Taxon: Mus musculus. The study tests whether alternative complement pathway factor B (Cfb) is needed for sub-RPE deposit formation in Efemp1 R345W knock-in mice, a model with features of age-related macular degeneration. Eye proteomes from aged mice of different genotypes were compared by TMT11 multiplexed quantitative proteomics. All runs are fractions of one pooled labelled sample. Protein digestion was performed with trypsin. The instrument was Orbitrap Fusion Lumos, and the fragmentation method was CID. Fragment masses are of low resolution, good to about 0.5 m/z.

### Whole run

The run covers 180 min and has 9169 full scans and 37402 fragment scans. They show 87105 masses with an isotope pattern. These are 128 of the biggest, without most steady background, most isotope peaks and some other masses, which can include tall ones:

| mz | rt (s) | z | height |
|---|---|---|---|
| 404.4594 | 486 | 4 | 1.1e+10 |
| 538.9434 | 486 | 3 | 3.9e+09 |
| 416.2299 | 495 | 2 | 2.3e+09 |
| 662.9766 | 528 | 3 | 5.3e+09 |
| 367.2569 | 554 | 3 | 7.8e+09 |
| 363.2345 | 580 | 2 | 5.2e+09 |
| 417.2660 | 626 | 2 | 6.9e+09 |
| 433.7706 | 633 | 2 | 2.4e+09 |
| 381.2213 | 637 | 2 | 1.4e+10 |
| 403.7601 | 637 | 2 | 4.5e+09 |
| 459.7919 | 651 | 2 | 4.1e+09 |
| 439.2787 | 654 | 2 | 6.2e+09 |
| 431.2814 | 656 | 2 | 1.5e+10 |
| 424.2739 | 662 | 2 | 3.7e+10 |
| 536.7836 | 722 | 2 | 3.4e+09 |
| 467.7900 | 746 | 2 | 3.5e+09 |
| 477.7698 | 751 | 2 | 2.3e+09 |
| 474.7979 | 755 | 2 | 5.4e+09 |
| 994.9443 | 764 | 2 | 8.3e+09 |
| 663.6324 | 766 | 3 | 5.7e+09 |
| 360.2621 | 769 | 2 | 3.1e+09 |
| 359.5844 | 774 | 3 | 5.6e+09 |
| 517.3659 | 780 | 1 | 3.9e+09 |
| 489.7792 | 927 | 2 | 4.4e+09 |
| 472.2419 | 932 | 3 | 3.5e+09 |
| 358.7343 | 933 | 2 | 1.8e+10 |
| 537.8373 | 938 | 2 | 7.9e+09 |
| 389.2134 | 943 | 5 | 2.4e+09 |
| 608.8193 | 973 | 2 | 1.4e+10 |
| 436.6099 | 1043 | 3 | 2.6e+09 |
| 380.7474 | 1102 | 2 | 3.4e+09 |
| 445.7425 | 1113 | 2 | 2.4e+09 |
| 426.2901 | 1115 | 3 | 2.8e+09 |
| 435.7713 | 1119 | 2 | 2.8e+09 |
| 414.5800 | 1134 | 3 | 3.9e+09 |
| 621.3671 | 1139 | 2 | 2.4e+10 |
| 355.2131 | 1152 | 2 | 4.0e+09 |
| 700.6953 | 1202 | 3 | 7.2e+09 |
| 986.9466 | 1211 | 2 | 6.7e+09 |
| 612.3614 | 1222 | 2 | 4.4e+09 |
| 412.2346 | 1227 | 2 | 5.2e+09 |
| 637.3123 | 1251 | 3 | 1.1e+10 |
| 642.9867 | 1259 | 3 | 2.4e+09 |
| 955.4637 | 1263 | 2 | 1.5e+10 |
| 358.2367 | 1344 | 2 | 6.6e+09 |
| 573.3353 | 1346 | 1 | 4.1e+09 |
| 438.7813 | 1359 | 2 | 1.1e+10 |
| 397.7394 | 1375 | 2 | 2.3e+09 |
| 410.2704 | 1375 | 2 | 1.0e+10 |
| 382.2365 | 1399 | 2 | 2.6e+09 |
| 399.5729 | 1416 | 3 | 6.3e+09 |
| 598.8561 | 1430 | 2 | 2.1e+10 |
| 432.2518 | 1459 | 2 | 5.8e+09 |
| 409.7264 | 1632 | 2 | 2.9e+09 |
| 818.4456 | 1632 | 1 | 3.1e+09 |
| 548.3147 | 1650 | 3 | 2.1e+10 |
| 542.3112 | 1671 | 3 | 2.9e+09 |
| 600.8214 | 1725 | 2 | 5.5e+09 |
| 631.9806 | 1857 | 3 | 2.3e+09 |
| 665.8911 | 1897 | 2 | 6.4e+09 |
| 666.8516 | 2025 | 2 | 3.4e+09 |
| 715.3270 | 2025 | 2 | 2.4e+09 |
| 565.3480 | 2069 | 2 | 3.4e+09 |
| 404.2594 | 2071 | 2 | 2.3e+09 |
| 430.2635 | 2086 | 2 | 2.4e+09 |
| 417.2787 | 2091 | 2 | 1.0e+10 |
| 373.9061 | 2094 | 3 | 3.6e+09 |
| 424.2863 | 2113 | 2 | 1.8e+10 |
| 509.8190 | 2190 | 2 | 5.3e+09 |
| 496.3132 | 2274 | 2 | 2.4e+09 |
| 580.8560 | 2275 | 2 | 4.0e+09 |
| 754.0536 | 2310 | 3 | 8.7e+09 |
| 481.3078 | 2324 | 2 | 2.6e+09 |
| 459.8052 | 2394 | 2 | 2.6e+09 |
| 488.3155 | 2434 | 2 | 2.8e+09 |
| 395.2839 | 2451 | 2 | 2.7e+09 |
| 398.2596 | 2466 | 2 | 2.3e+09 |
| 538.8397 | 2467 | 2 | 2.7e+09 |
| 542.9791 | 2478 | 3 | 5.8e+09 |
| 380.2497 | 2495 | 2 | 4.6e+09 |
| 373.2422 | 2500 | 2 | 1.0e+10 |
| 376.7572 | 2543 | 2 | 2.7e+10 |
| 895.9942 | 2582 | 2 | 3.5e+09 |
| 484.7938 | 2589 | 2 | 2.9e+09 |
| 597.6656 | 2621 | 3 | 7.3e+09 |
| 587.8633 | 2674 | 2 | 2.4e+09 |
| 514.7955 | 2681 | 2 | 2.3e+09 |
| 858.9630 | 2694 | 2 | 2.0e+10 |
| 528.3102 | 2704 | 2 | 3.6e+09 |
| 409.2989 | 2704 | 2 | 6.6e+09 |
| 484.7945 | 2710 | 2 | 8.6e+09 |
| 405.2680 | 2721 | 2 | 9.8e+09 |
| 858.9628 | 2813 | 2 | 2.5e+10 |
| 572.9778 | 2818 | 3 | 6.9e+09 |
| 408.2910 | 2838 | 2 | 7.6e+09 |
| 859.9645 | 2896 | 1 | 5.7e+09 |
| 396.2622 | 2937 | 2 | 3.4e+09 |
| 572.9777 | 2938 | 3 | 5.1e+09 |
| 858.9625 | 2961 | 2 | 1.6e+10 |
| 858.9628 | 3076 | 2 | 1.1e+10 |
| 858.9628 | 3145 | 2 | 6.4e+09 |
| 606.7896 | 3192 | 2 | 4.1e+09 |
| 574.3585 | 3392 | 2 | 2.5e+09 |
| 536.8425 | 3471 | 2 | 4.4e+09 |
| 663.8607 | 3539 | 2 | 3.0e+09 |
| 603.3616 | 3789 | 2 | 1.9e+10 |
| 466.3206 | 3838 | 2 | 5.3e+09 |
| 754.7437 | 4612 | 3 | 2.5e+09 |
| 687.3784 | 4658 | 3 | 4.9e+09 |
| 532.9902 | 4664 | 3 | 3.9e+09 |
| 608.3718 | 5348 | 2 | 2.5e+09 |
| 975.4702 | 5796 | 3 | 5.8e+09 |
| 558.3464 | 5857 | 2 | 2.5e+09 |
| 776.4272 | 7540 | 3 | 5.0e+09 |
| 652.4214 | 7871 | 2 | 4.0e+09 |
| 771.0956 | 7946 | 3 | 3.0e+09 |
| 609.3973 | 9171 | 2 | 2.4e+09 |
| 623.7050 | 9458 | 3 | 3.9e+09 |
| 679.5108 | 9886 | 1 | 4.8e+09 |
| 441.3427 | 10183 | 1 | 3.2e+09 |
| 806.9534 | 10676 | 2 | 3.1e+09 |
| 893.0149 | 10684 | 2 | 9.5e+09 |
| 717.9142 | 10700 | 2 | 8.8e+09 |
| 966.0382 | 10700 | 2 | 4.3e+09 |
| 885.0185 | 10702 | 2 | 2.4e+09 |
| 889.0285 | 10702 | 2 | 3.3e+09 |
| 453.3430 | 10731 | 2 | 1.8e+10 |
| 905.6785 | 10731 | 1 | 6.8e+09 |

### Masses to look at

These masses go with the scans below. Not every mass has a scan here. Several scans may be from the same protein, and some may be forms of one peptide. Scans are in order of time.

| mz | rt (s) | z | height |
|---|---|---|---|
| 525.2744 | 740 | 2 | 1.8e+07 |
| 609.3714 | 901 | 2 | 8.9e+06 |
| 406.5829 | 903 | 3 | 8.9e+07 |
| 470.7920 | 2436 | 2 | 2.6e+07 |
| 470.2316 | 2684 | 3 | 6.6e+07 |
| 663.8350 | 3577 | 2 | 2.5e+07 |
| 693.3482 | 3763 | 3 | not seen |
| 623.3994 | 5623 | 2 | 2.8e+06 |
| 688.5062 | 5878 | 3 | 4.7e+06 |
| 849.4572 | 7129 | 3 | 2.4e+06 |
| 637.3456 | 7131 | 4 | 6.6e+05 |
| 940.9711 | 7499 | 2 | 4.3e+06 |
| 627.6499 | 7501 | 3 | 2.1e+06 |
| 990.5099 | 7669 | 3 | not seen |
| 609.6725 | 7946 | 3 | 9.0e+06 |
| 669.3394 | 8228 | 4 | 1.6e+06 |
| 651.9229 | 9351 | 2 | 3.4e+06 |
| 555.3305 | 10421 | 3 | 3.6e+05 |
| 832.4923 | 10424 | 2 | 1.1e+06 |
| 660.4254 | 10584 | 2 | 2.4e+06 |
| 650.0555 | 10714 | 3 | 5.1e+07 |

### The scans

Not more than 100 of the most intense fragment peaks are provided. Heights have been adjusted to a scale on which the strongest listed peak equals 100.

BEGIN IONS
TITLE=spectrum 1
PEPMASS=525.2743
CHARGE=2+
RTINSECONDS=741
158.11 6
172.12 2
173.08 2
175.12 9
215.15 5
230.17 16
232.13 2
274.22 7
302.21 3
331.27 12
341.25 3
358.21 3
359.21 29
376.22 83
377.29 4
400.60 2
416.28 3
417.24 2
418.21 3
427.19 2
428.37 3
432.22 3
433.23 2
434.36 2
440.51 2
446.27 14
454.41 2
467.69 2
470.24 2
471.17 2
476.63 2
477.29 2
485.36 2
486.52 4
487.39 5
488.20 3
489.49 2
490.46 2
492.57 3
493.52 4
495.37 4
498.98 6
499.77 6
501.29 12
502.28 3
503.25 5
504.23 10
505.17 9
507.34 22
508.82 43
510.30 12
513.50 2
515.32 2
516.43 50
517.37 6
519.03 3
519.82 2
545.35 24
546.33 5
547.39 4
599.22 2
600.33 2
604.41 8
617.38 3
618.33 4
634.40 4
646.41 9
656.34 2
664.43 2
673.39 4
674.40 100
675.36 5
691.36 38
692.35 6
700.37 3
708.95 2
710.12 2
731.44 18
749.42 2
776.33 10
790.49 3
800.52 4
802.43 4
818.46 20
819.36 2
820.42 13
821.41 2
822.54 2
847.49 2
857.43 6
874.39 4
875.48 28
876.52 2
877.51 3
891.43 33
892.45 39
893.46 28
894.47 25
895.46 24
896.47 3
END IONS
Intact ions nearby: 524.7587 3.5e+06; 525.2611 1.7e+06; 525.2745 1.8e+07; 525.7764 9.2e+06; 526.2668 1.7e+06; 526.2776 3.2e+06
Ion assignments: y1 175.12, y2 232.13, y4 376.22, y6 604.41, y7 691.36, b1 359.21, b2 446.27, b3 545.35, b4 674.40, b5 731.44, b6 818.46, b7 875.48, y1-NH3 158.11, y2-NH3 215.15, y3-NH3 302.21, y4-H2O 358.21, y7-H2O 673.39, b6-H2O 800.52, b7-H2O 857.43, a1 331.27, a2 418.21, a4 646.41, a6 790.49, p-H2O²⁺ 516.43, y4 M+1 377.29, b3 M+1 546.33, b4 M+1 675.36, y7 M+1 692.35, b6 M+1 819.36, b7 M+1 876.52
Best match: (tmt)-ESVEGSGR - 0.99

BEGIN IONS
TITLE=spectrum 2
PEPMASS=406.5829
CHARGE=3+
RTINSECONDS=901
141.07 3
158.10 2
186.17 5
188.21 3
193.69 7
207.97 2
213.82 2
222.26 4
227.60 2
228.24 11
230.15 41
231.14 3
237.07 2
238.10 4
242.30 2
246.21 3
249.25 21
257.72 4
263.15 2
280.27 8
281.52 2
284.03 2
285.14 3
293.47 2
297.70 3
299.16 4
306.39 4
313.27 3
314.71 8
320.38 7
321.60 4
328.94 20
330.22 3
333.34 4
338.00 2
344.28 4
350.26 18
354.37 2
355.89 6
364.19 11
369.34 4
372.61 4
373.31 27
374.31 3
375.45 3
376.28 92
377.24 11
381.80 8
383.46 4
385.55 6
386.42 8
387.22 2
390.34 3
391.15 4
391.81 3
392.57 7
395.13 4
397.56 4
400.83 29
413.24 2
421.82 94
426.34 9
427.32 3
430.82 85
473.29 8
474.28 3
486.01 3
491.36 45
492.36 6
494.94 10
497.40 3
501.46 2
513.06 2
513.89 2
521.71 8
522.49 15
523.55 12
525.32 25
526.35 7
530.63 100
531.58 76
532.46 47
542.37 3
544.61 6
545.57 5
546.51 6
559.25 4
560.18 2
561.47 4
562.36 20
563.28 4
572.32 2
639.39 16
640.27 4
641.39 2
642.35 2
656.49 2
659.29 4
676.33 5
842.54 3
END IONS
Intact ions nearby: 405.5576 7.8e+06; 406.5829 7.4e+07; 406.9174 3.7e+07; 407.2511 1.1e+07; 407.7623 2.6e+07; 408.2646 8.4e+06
Ion assignments: y1 376.28, y2 491.36, y3 562.36, y4 676.33, b1 386.42, b3 542.37, b4 656.49, b4²⁺ 328.94, b5²⁺ 364.19, b6 842.54, b6²⁺ 421.82, b2-NH3 426.34, b3-NH3 525.32, p-H2O³⁺ 400.83, y1 M+1 377.24, b2-NH3 M+1 427.32, y2 M+1 492.36, b3-NH3 M+1 526.35, y3 M+1 563.28
Best match: (tmt)-RGVNADK(tmt) - 0.99

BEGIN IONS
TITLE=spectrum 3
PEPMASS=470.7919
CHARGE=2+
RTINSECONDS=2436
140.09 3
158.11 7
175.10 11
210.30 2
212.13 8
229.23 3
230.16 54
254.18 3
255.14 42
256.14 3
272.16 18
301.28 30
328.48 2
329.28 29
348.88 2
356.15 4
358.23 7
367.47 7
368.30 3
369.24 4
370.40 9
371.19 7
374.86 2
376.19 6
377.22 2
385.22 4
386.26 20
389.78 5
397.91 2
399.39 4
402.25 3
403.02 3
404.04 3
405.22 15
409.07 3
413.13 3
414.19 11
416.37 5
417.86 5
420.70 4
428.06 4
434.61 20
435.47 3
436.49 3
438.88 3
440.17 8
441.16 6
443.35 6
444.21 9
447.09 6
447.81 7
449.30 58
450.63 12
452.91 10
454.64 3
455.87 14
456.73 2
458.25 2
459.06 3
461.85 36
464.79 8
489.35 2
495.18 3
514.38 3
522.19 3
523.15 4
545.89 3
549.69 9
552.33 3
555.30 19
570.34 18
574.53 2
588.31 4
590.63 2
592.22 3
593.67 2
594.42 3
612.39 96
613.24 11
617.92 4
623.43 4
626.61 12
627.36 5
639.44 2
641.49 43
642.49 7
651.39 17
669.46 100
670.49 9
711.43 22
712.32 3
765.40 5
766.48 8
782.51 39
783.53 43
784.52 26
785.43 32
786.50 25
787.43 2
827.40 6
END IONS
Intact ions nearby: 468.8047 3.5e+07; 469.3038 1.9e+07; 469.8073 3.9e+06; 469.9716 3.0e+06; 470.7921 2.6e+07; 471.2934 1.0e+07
Ion assignments: y1 175.10, y2 272.16, y4 458.25, y5 555.30, y6 612.39, b1 329.28, b2 386.26, b4 570.34, b5 669.46, b6 766.48, y1-NH3 158.11, y2-H2O 254.18, y2-NH3 255.14, b4-H2O 552.33, b5-H2O 651.39, a1 301.28, a2 358.23, p-H2O²⁺ 461.85, y6 M+1 613.24, b5 M+1 670.49
Best match: (tmt)-VGPSVPR - 0.99

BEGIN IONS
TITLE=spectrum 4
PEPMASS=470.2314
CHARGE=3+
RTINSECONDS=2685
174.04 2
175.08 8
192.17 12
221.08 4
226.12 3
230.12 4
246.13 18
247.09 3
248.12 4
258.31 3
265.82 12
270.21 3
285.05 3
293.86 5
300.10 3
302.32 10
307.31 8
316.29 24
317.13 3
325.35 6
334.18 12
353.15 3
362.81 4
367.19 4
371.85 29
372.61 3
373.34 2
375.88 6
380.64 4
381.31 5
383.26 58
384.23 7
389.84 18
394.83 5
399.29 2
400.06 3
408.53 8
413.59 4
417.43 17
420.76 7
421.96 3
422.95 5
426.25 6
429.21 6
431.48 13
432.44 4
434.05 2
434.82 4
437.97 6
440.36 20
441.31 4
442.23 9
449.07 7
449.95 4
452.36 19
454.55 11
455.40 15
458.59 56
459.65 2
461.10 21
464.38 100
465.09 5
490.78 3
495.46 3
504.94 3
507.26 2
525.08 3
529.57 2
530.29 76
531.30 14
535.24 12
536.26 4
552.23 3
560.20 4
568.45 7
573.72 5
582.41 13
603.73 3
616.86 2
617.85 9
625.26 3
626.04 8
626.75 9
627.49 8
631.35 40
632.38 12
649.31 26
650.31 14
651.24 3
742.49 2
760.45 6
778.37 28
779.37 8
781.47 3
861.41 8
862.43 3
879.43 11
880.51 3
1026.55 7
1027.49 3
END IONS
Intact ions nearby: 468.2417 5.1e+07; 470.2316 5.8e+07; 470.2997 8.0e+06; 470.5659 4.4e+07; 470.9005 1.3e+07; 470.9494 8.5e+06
Ion assignments: y1 175.08, y2 246.13, y3 383.26, y3²⁺ 192.17, y4 530.29, y4²⁺ 265.82, y5 631.35, y5²⁺ 316.29, y6 760.45, b2 535.24, b3 649.31, b4 778.37, b4²⁺ 389.84, b5 879.43, b5²⁺ 440.36, b6 1026.55, b7²⁺ 582.41, b8²⁺ 617.85, y6-H2O²⁺ 371.85, b5-H2O 861.41, a2 507.26, p-H2O³⁺ 464.38, y3 M+1 384.23, y4 M+1 531.30, b2 M+1 536.26, y5 M+1 632.38, b3 M+1 650.31, b4 M+1 779.37, b5 M+1 880.51, b6 M+1 1027.49
Best match: (tmt)-SW(diox)NETFHAR - 0.90

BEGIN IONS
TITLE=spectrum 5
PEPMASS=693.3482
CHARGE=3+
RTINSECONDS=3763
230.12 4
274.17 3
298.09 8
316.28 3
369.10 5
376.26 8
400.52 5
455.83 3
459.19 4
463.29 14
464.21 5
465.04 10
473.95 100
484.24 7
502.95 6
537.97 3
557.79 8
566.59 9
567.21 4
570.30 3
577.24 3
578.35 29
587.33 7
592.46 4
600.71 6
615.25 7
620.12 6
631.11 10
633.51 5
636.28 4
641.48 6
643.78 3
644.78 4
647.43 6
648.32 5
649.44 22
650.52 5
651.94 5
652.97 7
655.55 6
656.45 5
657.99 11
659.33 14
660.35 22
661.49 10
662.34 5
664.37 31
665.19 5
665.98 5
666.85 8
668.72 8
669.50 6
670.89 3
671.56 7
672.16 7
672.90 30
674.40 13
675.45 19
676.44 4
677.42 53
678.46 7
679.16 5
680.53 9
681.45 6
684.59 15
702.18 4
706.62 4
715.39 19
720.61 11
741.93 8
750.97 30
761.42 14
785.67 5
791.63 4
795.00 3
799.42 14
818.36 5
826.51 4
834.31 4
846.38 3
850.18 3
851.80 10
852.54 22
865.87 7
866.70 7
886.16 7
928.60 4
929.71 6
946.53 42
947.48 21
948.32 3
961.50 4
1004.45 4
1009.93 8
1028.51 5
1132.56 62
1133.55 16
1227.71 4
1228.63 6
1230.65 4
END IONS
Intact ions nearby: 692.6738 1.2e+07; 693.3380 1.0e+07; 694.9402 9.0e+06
Ion assignments: y1 376.26, y2 463.29, y3 578.35, y4 649.44, y5 720.61, y7 946.53, y7²⁺ 473.95, y8²⁺ 537.97, y9²⁺ 566.59, y10²⁺ 631.11, y11²⁺ 659.33, b4 674.40, b5 761.42, b6 818.36, b8 1004.45, b9 1132.56, b12²⁺ 715.39, b13²⁺ 750.97, b15²⁺ 851.80, b14-H2O²⁺ 799.42, y2 M+1 464.21, y4 M+1 650.52, b9 M+1 1133.55
Best match: (tmt)-DSELSGEGQPEAADSK(tmt) - 0.99

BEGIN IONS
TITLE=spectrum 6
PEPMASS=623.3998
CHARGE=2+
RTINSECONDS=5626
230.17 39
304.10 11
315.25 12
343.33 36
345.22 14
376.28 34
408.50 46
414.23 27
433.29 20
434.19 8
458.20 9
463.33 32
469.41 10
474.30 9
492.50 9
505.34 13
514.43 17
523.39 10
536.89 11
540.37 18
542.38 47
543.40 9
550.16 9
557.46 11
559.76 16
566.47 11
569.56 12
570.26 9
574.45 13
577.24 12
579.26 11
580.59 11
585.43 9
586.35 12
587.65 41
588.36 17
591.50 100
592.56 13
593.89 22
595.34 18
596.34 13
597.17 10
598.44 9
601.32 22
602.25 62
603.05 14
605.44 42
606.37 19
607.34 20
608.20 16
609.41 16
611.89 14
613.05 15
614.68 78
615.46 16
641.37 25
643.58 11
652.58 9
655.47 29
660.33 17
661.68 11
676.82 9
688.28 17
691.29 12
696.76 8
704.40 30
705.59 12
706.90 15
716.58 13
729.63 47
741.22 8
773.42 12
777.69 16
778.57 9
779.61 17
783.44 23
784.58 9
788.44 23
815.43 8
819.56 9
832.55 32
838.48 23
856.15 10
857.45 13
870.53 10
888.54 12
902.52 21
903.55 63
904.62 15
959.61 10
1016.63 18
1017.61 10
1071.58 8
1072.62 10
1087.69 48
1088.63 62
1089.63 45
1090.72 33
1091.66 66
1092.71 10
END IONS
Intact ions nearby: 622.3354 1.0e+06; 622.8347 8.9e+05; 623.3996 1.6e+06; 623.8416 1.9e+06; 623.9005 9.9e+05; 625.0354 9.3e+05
Ion assignments: y1 376.28, y2 463.33, y3 591.50, y4 704.40, y5 832.55, y6 903.55, b1 343.33, b2 414.23, b3 542.38, b4 655.47, b5 783.44, b6 870.53, a1 315.25, a3 514.43, p-H2O²⁺ 614.68, b3 M+1 543.40, y3 M+1 592.56, y4 M+1 705.59, b5 M+1 784.58, y6 M+1 904.62
Best match: (tmt)-LAQLQSK(tmt) - 0.98

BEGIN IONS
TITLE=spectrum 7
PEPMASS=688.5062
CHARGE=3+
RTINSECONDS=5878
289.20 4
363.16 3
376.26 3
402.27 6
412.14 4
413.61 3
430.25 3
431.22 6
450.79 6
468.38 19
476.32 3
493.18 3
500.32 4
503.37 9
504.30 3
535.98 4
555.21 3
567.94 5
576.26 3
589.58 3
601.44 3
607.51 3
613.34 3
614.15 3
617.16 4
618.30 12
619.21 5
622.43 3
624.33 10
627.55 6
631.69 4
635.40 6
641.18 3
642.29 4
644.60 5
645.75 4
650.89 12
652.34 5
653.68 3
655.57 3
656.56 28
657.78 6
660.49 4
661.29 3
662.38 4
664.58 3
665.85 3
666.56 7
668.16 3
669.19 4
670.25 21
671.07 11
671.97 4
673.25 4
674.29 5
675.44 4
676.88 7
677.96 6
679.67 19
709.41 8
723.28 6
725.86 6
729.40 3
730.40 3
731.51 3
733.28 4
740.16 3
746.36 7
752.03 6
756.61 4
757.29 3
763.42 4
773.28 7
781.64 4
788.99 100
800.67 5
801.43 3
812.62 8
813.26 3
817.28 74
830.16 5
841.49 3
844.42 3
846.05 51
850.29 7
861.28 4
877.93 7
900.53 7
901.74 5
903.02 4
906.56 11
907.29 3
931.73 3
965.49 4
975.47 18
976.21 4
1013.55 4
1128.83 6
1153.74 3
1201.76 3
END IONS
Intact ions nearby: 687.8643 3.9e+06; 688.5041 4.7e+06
Ion assignments: none
Best match: unidentified

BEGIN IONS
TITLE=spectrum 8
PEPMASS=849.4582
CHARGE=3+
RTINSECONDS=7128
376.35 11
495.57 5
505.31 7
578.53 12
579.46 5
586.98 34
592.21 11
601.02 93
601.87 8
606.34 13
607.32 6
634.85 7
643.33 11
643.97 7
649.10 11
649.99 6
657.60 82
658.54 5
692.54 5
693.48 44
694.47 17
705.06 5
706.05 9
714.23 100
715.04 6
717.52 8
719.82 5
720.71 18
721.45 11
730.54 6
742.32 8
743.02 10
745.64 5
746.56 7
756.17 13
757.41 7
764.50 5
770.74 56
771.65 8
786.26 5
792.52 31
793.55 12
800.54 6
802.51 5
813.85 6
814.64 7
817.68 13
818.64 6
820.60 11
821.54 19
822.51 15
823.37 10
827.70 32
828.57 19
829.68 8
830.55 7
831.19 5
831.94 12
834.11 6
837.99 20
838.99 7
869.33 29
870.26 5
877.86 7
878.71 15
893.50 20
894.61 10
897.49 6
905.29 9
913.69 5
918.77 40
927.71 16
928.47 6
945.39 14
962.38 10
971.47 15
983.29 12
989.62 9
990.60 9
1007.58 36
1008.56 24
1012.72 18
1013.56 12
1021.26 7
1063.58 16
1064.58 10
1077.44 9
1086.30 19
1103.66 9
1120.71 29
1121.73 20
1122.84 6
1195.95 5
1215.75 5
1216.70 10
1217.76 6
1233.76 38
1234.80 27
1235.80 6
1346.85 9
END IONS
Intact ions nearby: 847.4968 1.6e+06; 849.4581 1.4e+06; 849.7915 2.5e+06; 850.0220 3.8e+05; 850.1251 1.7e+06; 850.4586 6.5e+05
Ion assignments: y1 376.35, y2 505.31, y3 606.34, y4 693.48, y5 792.52, y6 893.50, y7 1007.58, y8 1120.71, y9 1233.76, y10 1346.85, b6 821.54, b8 1063.58, b9²⁺ 601.02, b10²⁺ 657.60, b11²⁺ 714.23, b12²⁺ 770.74, b13²⁺ 827.70, b15²⁺ 927.71, b18²⁺ 1086.30, y7-H2O 989.62, y7-NH3 990.60, y8-NH3 1103.66, y9-H2O 1215.75, b15-H2O²⁺ 918.77, b17-H2O²⁺ 1012.72, y3 M+1 607.32, y4 M+1 694.47, y5 M+1 793.55, y6 M+1 894.61, y7 M+1 1008.56, b8 M+1 1064.58, y8 M+1 1121.73, y9 M+1 1234.80
Best match: (tmt)-GGAQYDQNHIILNTVSTEK(tmt) - 0.99

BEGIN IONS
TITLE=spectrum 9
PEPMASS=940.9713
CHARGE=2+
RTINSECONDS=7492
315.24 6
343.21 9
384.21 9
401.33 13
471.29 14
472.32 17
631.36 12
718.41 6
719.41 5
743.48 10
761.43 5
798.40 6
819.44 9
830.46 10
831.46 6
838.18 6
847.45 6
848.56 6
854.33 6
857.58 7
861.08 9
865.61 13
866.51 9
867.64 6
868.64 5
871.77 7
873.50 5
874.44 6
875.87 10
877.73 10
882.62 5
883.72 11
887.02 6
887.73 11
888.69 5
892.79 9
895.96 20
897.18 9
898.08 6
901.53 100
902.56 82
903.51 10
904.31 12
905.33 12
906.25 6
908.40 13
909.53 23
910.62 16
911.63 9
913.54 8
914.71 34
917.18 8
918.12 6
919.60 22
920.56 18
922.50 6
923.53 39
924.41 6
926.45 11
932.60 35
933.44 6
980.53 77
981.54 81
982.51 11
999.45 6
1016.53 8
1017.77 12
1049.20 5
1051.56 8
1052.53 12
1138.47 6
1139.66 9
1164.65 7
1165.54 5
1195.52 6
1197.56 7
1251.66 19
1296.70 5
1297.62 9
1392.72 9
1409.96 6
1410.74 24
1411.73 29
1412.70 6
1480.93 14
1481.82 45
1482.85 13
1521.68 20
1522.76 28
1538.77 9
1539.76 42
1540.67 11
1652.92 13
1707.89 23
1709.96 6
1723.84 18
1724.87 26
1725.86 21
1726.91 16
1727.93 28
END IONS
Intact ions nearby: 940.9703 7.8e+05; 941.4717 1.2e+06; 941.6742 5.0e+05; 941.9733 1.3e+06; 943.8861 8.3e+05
Ion assignments: y3 401.33, y4 472.32, y7 743.48, y8 830.46, y9 901.53, y10 1016.53, y13 1410.74, y14 1538.77, b1 343.21, b2 471.29, b3 631.36, b4 718.41, b5 865.61, b6 980.53, b7 1051.56, b8 1138.47, b9 1195.52, b10 1296.70, b11 1409.96, b12 1480.93, y3-NH3 384.21, y10-NH3 999.45, y14-NH3 1521.68, b5-H2O 847.45, b5-NH3 848.56, a1 315.24, b11-NH3 or y13-H2O 1392.72, y8 M+1 831.46, b5 M+1 866.51
Best match: (tmt)-IQC(cam)SFDASGTLAPER - 0.99

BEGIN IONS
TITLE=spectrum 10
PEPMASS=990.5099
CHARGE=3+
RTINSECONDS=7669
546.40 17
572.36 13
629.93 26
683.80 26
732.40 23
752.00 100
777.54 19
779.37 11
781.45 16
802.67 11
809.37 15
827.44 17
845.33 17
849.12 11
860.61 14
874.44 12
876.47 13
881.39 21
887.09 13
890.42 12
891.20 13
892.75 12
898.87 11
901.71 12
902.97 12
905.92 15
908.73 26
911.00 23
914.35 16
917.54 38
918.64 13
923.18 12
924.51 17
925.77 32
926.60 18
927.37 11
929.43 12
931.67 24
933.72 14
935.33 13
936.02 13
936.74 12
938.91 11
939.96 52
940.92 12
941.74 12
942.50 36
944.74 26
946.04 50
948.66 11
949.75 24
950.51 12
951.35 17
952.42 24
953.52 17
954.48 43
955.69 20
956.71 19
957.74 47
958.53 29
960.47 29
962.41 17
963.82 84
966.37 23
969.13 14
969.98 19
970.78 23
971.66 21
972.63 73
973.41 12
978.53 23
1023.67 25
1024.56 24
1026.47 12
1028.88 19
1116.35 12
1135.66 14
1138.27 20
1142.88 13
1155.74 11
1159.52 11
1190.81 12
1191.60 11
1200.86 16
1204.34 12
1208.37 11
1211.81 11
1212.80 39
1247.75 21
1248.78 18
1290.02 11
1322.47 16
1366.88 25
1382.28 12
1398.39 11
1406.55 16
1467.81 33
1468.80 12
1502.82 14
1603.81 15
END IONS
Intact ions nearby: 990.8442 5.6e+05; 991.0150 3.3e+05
Ion assignments: y3 546.40, y6 874.44, y11 1366.88, y11²⁺ 683.80, y12 1467.81, y20²⁺ 1200.86, b8²⁺ 572.36, b9²⁺ 629.93, b11 1502.82, b11²⁺ 752.00, b12 1603.81, b12²⁺ 802.67, b20²⁺ 1212.80, y12 M+1 1468.80
Best match: (tmt)-LLNSTNRDDEDTPPNSPNVDLGK(tmt) - 0.60

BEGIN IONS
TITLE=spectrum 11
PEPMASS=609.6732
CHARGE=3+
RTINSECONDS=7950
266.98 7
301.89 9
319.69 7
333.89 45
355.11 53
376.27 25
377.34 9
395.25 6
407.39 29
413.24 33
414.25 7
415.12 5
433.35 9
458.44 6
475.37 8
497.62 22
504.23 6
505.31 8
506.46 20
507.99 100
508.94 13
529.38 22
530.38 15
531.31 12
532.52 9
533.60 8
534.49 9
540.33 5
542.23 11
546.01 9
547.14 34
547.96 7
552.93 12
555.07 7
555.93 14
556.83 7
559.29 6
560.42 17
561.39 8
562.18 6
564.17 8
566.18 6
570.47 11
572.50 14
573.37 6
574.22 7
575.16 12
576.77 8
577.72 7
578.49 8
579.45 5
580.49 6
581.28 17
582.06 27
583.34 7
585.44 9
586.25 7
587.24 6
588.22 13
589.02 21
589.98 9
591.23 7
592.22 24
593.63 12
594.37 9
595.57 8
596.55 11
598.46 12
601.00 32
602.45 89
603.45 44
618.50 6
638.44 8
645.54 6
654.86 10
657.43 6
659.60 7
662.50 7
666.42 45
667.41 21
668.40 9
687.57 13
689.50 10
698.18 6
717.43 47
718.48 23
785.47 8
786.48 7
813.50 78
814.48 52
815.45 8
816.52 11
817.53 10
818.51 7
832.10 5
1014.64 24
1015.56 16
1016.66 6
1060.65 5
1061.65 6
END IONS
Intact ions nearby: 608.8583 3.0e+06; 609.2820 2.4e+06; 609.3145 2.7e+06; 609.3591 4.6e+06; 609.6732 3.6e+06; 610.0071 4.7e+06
Ion assignments: y1 376.27, y2 505.31, y3 602.45, y3²⁺ 301.89, y4 717.43, y5 816.52, y7 1014.64, y7²⁺ 507.99, y8²⁺ 581.28, b2 458.44, b3 529.38, b4 666.42, b4²⁺ 333.89, b5 813.50, b5²⁺ 407.39, b7²⁺ 506.46, b8²⁺ 555.93, y3-NH3 585.44, a4 638.44, a5 785.47, y1 M+1 377.34, y3 M+1 603.45, b4 M+1 667.41, y4 M+1 718.48, b5 M+1 814.48, y7 M+1 1015.56
Best match: (tmt)-DLAHFPTVDPEK(tmt) - 0.99

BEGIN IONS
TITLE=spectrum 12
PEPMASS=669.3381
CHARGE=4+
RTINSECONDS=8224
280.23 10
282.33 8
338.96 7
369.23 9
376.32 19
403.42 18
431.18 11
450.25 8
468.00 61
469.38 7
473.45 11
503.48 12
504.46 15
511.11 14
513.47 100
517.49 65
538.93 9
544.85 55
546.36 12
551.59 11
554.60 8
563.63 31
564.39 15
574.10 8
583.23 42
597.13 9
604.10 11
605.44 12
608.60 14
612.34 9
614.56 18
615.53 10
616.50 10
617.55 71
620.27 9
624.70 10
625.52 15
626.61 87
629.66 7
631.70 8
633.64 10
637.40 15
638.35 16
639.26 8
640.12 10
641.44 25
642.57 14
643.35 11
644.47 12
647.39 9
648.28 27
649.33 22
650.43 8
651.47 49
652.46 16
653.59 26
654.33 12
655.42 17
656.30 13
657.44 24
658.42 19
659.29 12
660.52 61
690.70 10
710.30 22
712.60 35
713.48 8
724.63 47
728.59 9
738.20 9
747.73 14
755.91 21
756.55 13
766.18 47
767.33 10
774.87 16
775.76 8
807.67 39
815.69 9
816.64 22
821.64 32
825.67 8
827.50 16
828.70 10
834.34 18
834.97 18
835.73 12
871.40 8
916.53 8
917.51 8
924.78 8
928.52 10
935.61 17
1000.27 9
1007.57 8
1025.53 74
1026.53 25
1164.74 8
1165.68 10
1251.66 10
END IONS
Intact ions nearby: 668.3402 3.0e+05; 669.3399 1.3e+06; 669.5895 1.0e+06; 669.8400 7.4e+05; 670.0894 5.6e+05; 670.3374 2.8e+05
Ion assignments: y3 369.23, y5 583.23, y7 827.50, y8 928.52, y9 1025.53, y9²⁺ 513.47, y11²⁺ 614.56, y14²⁺ 755.91, y15²⁺ 821.64, y16²⁺ 871.40, y17²⁺ 935.61, y18²⁺ 1000.27, b3²⁺ 282.33, b4²⁺ 338.96, b5²⁺ 403.42, b6²⁺ 468.00, b7²⁺ 517.49, b8 1164.74, b9 1251.66, b9²⁺ 626.61, b11²⁺ 724.63, b12²⁺ 774.87, b13²⁺ 825.67, b15²⁺ 924.78, y4-H2O 450.25, y9-H2O 1007.57, y13-H2O³⁺ 469.38, b6-H2O 916.53, b12-H2O²⁺ 766.18, b3 or y10²⁺ 563.63, y13²⁺ or y6 712.60, y9 M+1 1026.53
Best match: (tmt)-VPHLEEVMSPVTTPTDEDVGHR - 0.99

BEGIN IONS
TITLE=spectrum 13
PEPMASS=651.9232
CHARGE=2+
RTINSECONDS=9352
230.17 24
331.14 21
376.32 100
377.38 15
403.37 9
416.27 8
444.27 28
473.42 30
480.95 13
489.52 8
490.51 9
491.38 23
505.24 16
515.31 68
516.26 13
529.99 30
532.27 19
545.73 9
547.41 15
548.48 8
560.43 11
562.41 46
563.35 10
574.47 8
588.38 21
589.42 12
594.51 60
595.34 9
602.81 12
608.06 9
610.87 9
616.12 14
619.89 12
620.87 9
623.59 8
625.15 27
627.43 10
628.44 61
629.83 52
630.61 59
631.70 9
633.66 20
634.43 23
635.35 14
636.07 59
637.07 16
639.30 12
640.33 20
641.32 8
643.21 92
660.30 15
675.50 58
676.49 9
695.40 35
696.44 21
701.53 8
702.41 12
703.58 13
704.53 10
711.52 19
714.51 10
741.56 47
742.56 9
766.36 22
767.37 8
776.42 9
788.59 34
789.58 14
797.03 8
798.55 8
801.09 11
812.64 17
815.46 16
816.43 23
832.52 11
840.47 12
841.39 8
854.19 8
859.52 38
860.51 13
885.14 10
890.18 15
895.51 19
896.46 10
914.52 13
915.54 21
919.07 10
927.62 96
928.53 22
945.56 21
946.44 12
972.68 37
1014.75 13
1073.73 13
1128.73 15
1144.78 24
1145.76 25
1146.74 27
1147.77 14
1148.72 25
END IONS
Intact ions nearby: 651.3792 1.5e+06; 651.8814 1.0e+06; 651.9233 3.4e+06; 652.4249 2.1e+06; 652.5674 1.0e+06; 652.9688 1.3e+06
Ion assignments: y1 376.32, y2 491.38, y3 562.41, y4 675.50, y5 788.59, y6 859.52, y7 972.68, b1 331.14, b2 444.27, b3 515.31, b4 628.44, b5 741.56, b6 812.64, b7 927.62, a2 416.27, p-H2O²⁺ 643.21, y1 M+1 377.38, b3 M+1 516.26, y3 M+1 563.35, y4 M+1 676.49, b5 M+1 742.56, y5 M+1 789.58, y6 M+1 860.51, b7 M+1 928.53
Best match: (tmt)-TLAILADK(tmt) - 0.99

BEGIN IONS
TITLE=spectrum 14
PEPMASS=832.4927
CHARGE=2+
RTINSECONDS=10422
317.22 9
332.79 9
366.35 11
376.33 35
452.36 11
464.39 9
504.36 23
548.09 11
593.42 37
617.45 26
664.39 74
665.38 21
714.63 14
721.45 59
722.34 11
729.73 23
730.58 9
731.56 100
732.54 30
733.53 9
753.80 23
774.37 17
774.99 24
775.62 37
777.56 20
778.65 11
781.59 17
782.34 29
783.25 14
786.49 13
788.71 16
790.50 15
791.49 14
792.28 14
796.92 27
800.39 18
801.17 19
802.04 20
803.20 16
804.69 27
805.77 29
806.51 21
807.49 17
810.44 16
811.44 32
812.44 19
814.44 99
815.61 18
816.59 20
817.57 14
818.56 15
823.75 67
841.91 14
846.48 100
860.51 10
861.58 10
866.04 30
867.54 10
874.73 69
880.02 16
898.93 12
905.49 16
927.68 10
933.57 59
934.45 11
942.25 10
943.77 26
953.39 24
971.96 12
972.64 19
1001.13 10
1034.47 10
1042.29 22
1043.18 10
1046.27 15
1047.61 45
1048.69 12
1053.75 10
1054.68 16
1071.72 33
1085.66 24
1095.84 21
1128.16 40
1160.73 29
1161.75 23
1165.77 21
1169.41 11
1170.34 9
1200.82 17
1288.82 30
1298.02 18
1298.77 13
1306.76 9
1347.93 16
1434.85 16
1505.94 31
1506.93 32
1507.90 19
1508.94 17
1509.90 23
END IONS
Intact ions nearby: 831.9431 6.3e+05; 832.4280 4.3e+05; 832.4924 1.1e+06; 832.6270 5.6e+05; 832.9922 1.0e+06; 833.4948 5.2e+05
Ion assignments: y1 376.33, y2 504.36, y3 617.45, y4 731.56, y6 943.77, y7 1071.72, y8 1200.82, y9 1347.93, b1 317.22, b2 464.39, b3 593.42, b4 721.45, b6 933.57, b7 1047.61, b8 1160.73, b9 1288.82, y7-NH3 1054.68, b5-H2O 816.59, p-H2O²⁺ 823.75, b4 M+1 722.34, y4 M+1 732.54, b6 M+1 934.45, b7 M+1 1048.69, b8 M+1 1161.75
Best match: (tmt)-SFEQLVNLQK(tmt) - 0.99

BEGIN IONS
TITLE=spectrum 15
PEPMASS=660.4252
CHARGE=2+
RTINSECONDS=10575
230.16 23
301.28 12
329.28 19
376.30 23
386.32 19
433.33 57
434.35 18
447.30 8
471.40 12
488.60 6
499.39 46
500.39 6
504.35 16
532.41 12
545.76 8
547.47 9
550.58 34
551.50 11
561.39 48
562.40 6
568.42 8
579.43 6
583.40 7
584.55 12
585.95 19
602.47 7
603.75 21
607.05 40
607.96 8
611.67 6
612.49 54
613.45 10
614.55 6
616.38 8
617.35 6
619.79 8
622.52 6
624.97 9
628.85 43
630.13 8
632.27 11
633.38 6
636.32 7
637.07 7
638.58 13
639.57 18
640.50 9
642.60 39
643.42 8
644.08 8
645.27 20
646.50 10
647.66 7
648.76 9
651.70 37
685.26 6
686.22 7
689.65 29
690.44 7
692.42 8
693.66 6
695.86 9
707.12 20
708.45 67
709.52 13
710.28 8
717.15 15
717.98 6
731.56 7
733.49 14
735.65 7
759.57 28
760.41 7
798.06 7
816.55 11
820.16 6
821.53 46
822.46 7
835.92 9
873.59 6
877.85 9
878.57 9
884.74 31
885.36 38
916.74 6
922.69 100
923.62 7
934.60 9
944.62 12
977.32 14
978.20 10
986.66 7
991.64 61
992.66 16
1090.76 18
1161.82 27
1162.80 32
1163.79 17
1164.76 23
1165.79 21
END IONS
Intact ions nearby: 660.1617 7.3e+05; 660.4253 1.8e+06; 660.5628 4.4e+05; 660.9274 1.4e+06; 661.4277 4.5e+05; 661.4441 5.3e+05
Ion assignments: y1 376.30, y2 447.30, y3 504.35, y4 561.39, y5 708.45, y6 821.53, y7 934.60, y8 991.64, b1 329.28, b2 386.32, b3 499.39, b4 612.49, b5 759.57, b6 816.55, b7 873.59, b8 944.62, a1 301.28, a3 471.40, a5 731.56, p-H2O²⁺ 651.70, b3 M+1 500.39, y4 M+1 562.40, b4 M+1 613.45, y5 M+1 709.52, b5 M+1 760.41, y6 M+1 822.46, y8 M+1 992.66
Best match: (tmt)-VGLLFGGAK(tmt) - 0.99

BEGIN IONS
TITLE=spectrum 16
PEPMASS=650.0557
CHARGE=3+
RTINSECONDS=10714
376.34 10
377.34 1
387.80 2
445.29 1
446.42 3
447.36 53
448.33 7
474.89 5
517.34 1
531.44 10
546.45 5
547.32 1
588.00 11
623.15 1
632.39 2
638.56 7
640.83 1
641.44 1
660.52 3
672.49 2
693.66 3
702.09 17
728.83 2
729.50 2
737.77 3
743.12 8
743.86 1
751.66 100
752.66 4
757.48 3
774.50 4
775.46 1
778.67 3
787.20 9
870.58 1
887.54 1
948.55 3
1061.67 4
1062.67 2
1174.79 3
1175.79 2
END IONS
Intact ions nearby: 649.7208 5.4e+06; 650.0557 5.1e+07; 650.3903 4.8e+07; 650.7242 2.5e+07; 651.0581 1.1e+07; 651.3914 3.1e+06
Ion assignments: y1 376.34, y2 447.36, y3 546.45, y4 660.52, y5 774.50, b6 948.55, b6²⁺ 474.89, b7 1061.67, b7²⁺ 531.44, b8 1174.79, b8²⁺ 588.00, b10²⁺ 702.09, b11²⁺ 751.66, b12²⁺ 787.20, y5-NH3 757.48, y1 M+1 377.34, y2 M+1 448.33, y3 M+1 547.32, y5 M+1 775.46, b7 M+1 1062.67, b8 M+1 1175.79
Best match: (tmt)-TVLIM(diox)ELINNVAK(tmt) - 0.75

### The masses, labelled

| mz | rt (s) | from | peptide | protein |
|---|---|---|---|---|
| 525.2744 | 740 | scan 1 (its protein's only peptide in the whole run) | (tmt)-ESVEGSGR | Samd14 (rests on one peptide) |
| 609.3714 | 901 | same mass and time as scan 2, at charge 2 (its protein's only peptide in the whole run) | (tmt)-RGVNADK(tmt) | RtcA (rests on one peptide) |
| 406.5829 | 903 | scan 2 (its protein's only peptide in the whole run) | (tmt)-RGVNADK(tmt) | RtcA (rests on one peptide) |
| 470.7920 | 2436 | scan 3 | (tmt)-VGPSVPR | Phf2 |
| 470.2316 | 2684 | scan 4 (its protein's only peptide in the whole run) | (tmt)-SW(diox)NETFHAR | Atp5pd (rests on one peptide) |
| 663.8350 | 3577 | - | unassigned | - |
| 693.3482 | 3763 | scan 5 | (tmt)-DSELSGEGQPEAADSK(tmt) | Crybg1 |
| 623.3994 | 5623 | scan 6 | (tmt)-LAQLQSK(tmt) | Ift140 |
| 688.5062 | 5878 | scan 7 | unassigned | - |
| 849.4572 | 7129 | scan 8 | (tmt)-GGAQYDQNHIILNTVSTEK(tmt) | Crybg1 |
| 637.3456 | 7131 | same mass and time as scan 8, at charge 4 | (tmt)-GGAQYDQNHIILNTVSTEK(tmt) | Crybg1 |
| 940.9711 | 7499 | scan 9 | (tmt)-IQC(cam)SFDASGTLAPER | Olfml3 |
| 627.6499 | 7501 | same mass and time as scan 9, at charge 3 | (tmt)-IQC(cam)SFDASGTLAPER | Olfml3 |
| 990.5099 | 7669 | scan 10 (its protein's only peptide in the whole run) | (tmt)-LLNSTNRDDEDTPPNSPNVDLGK(tmt) (uncertain) | Fgd1, if the peptide is right (rests on one peptide) |
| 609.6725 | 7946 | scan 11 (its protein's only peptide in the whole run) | (tmt)-DLAHFPTVDPEK(tmt) | Poglut2 (rests on one peptide) |
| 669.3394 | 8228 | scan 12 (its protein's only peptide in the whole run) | (tmt)-VPHLEEVMSPVTTPTDEDVGHR | Gramd1b (rests on one peptide) |
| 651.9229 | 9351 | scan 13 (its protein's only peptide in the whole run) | (tmt)-TLAILADK(tmt) | Inpp4a (rests on one peptide) |
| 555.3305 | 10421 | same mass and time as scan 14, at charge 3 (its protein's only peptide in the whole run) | (tmt)-SFEQLVNLQK(tmt) | Chd1l (rests on one peptide) |
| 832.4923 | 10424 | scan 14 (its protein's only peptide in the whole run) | (tmt)-SFEQLVNLQK(tmt) | Chd1l (rests on one peptide) |
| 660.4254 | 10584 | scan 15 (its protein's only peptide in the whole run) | (tmt)-VGLLFGGAK(tmt) | Hkdc1 (rests on one peptide) |
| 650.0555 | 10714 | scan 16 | (tmt)-TVLIM(diox)ELINNVAK(tmt) (uncertain) | Atp5f1b, if the peptide is right |

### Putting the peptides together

- Scans 5 and 8: 2 peptides of Crystallin beta-gamma domain containing 1 (Crybg1, A0A0G2JG52). These scans cover residues 759-774 and 2037-2055 of its 2065 residues.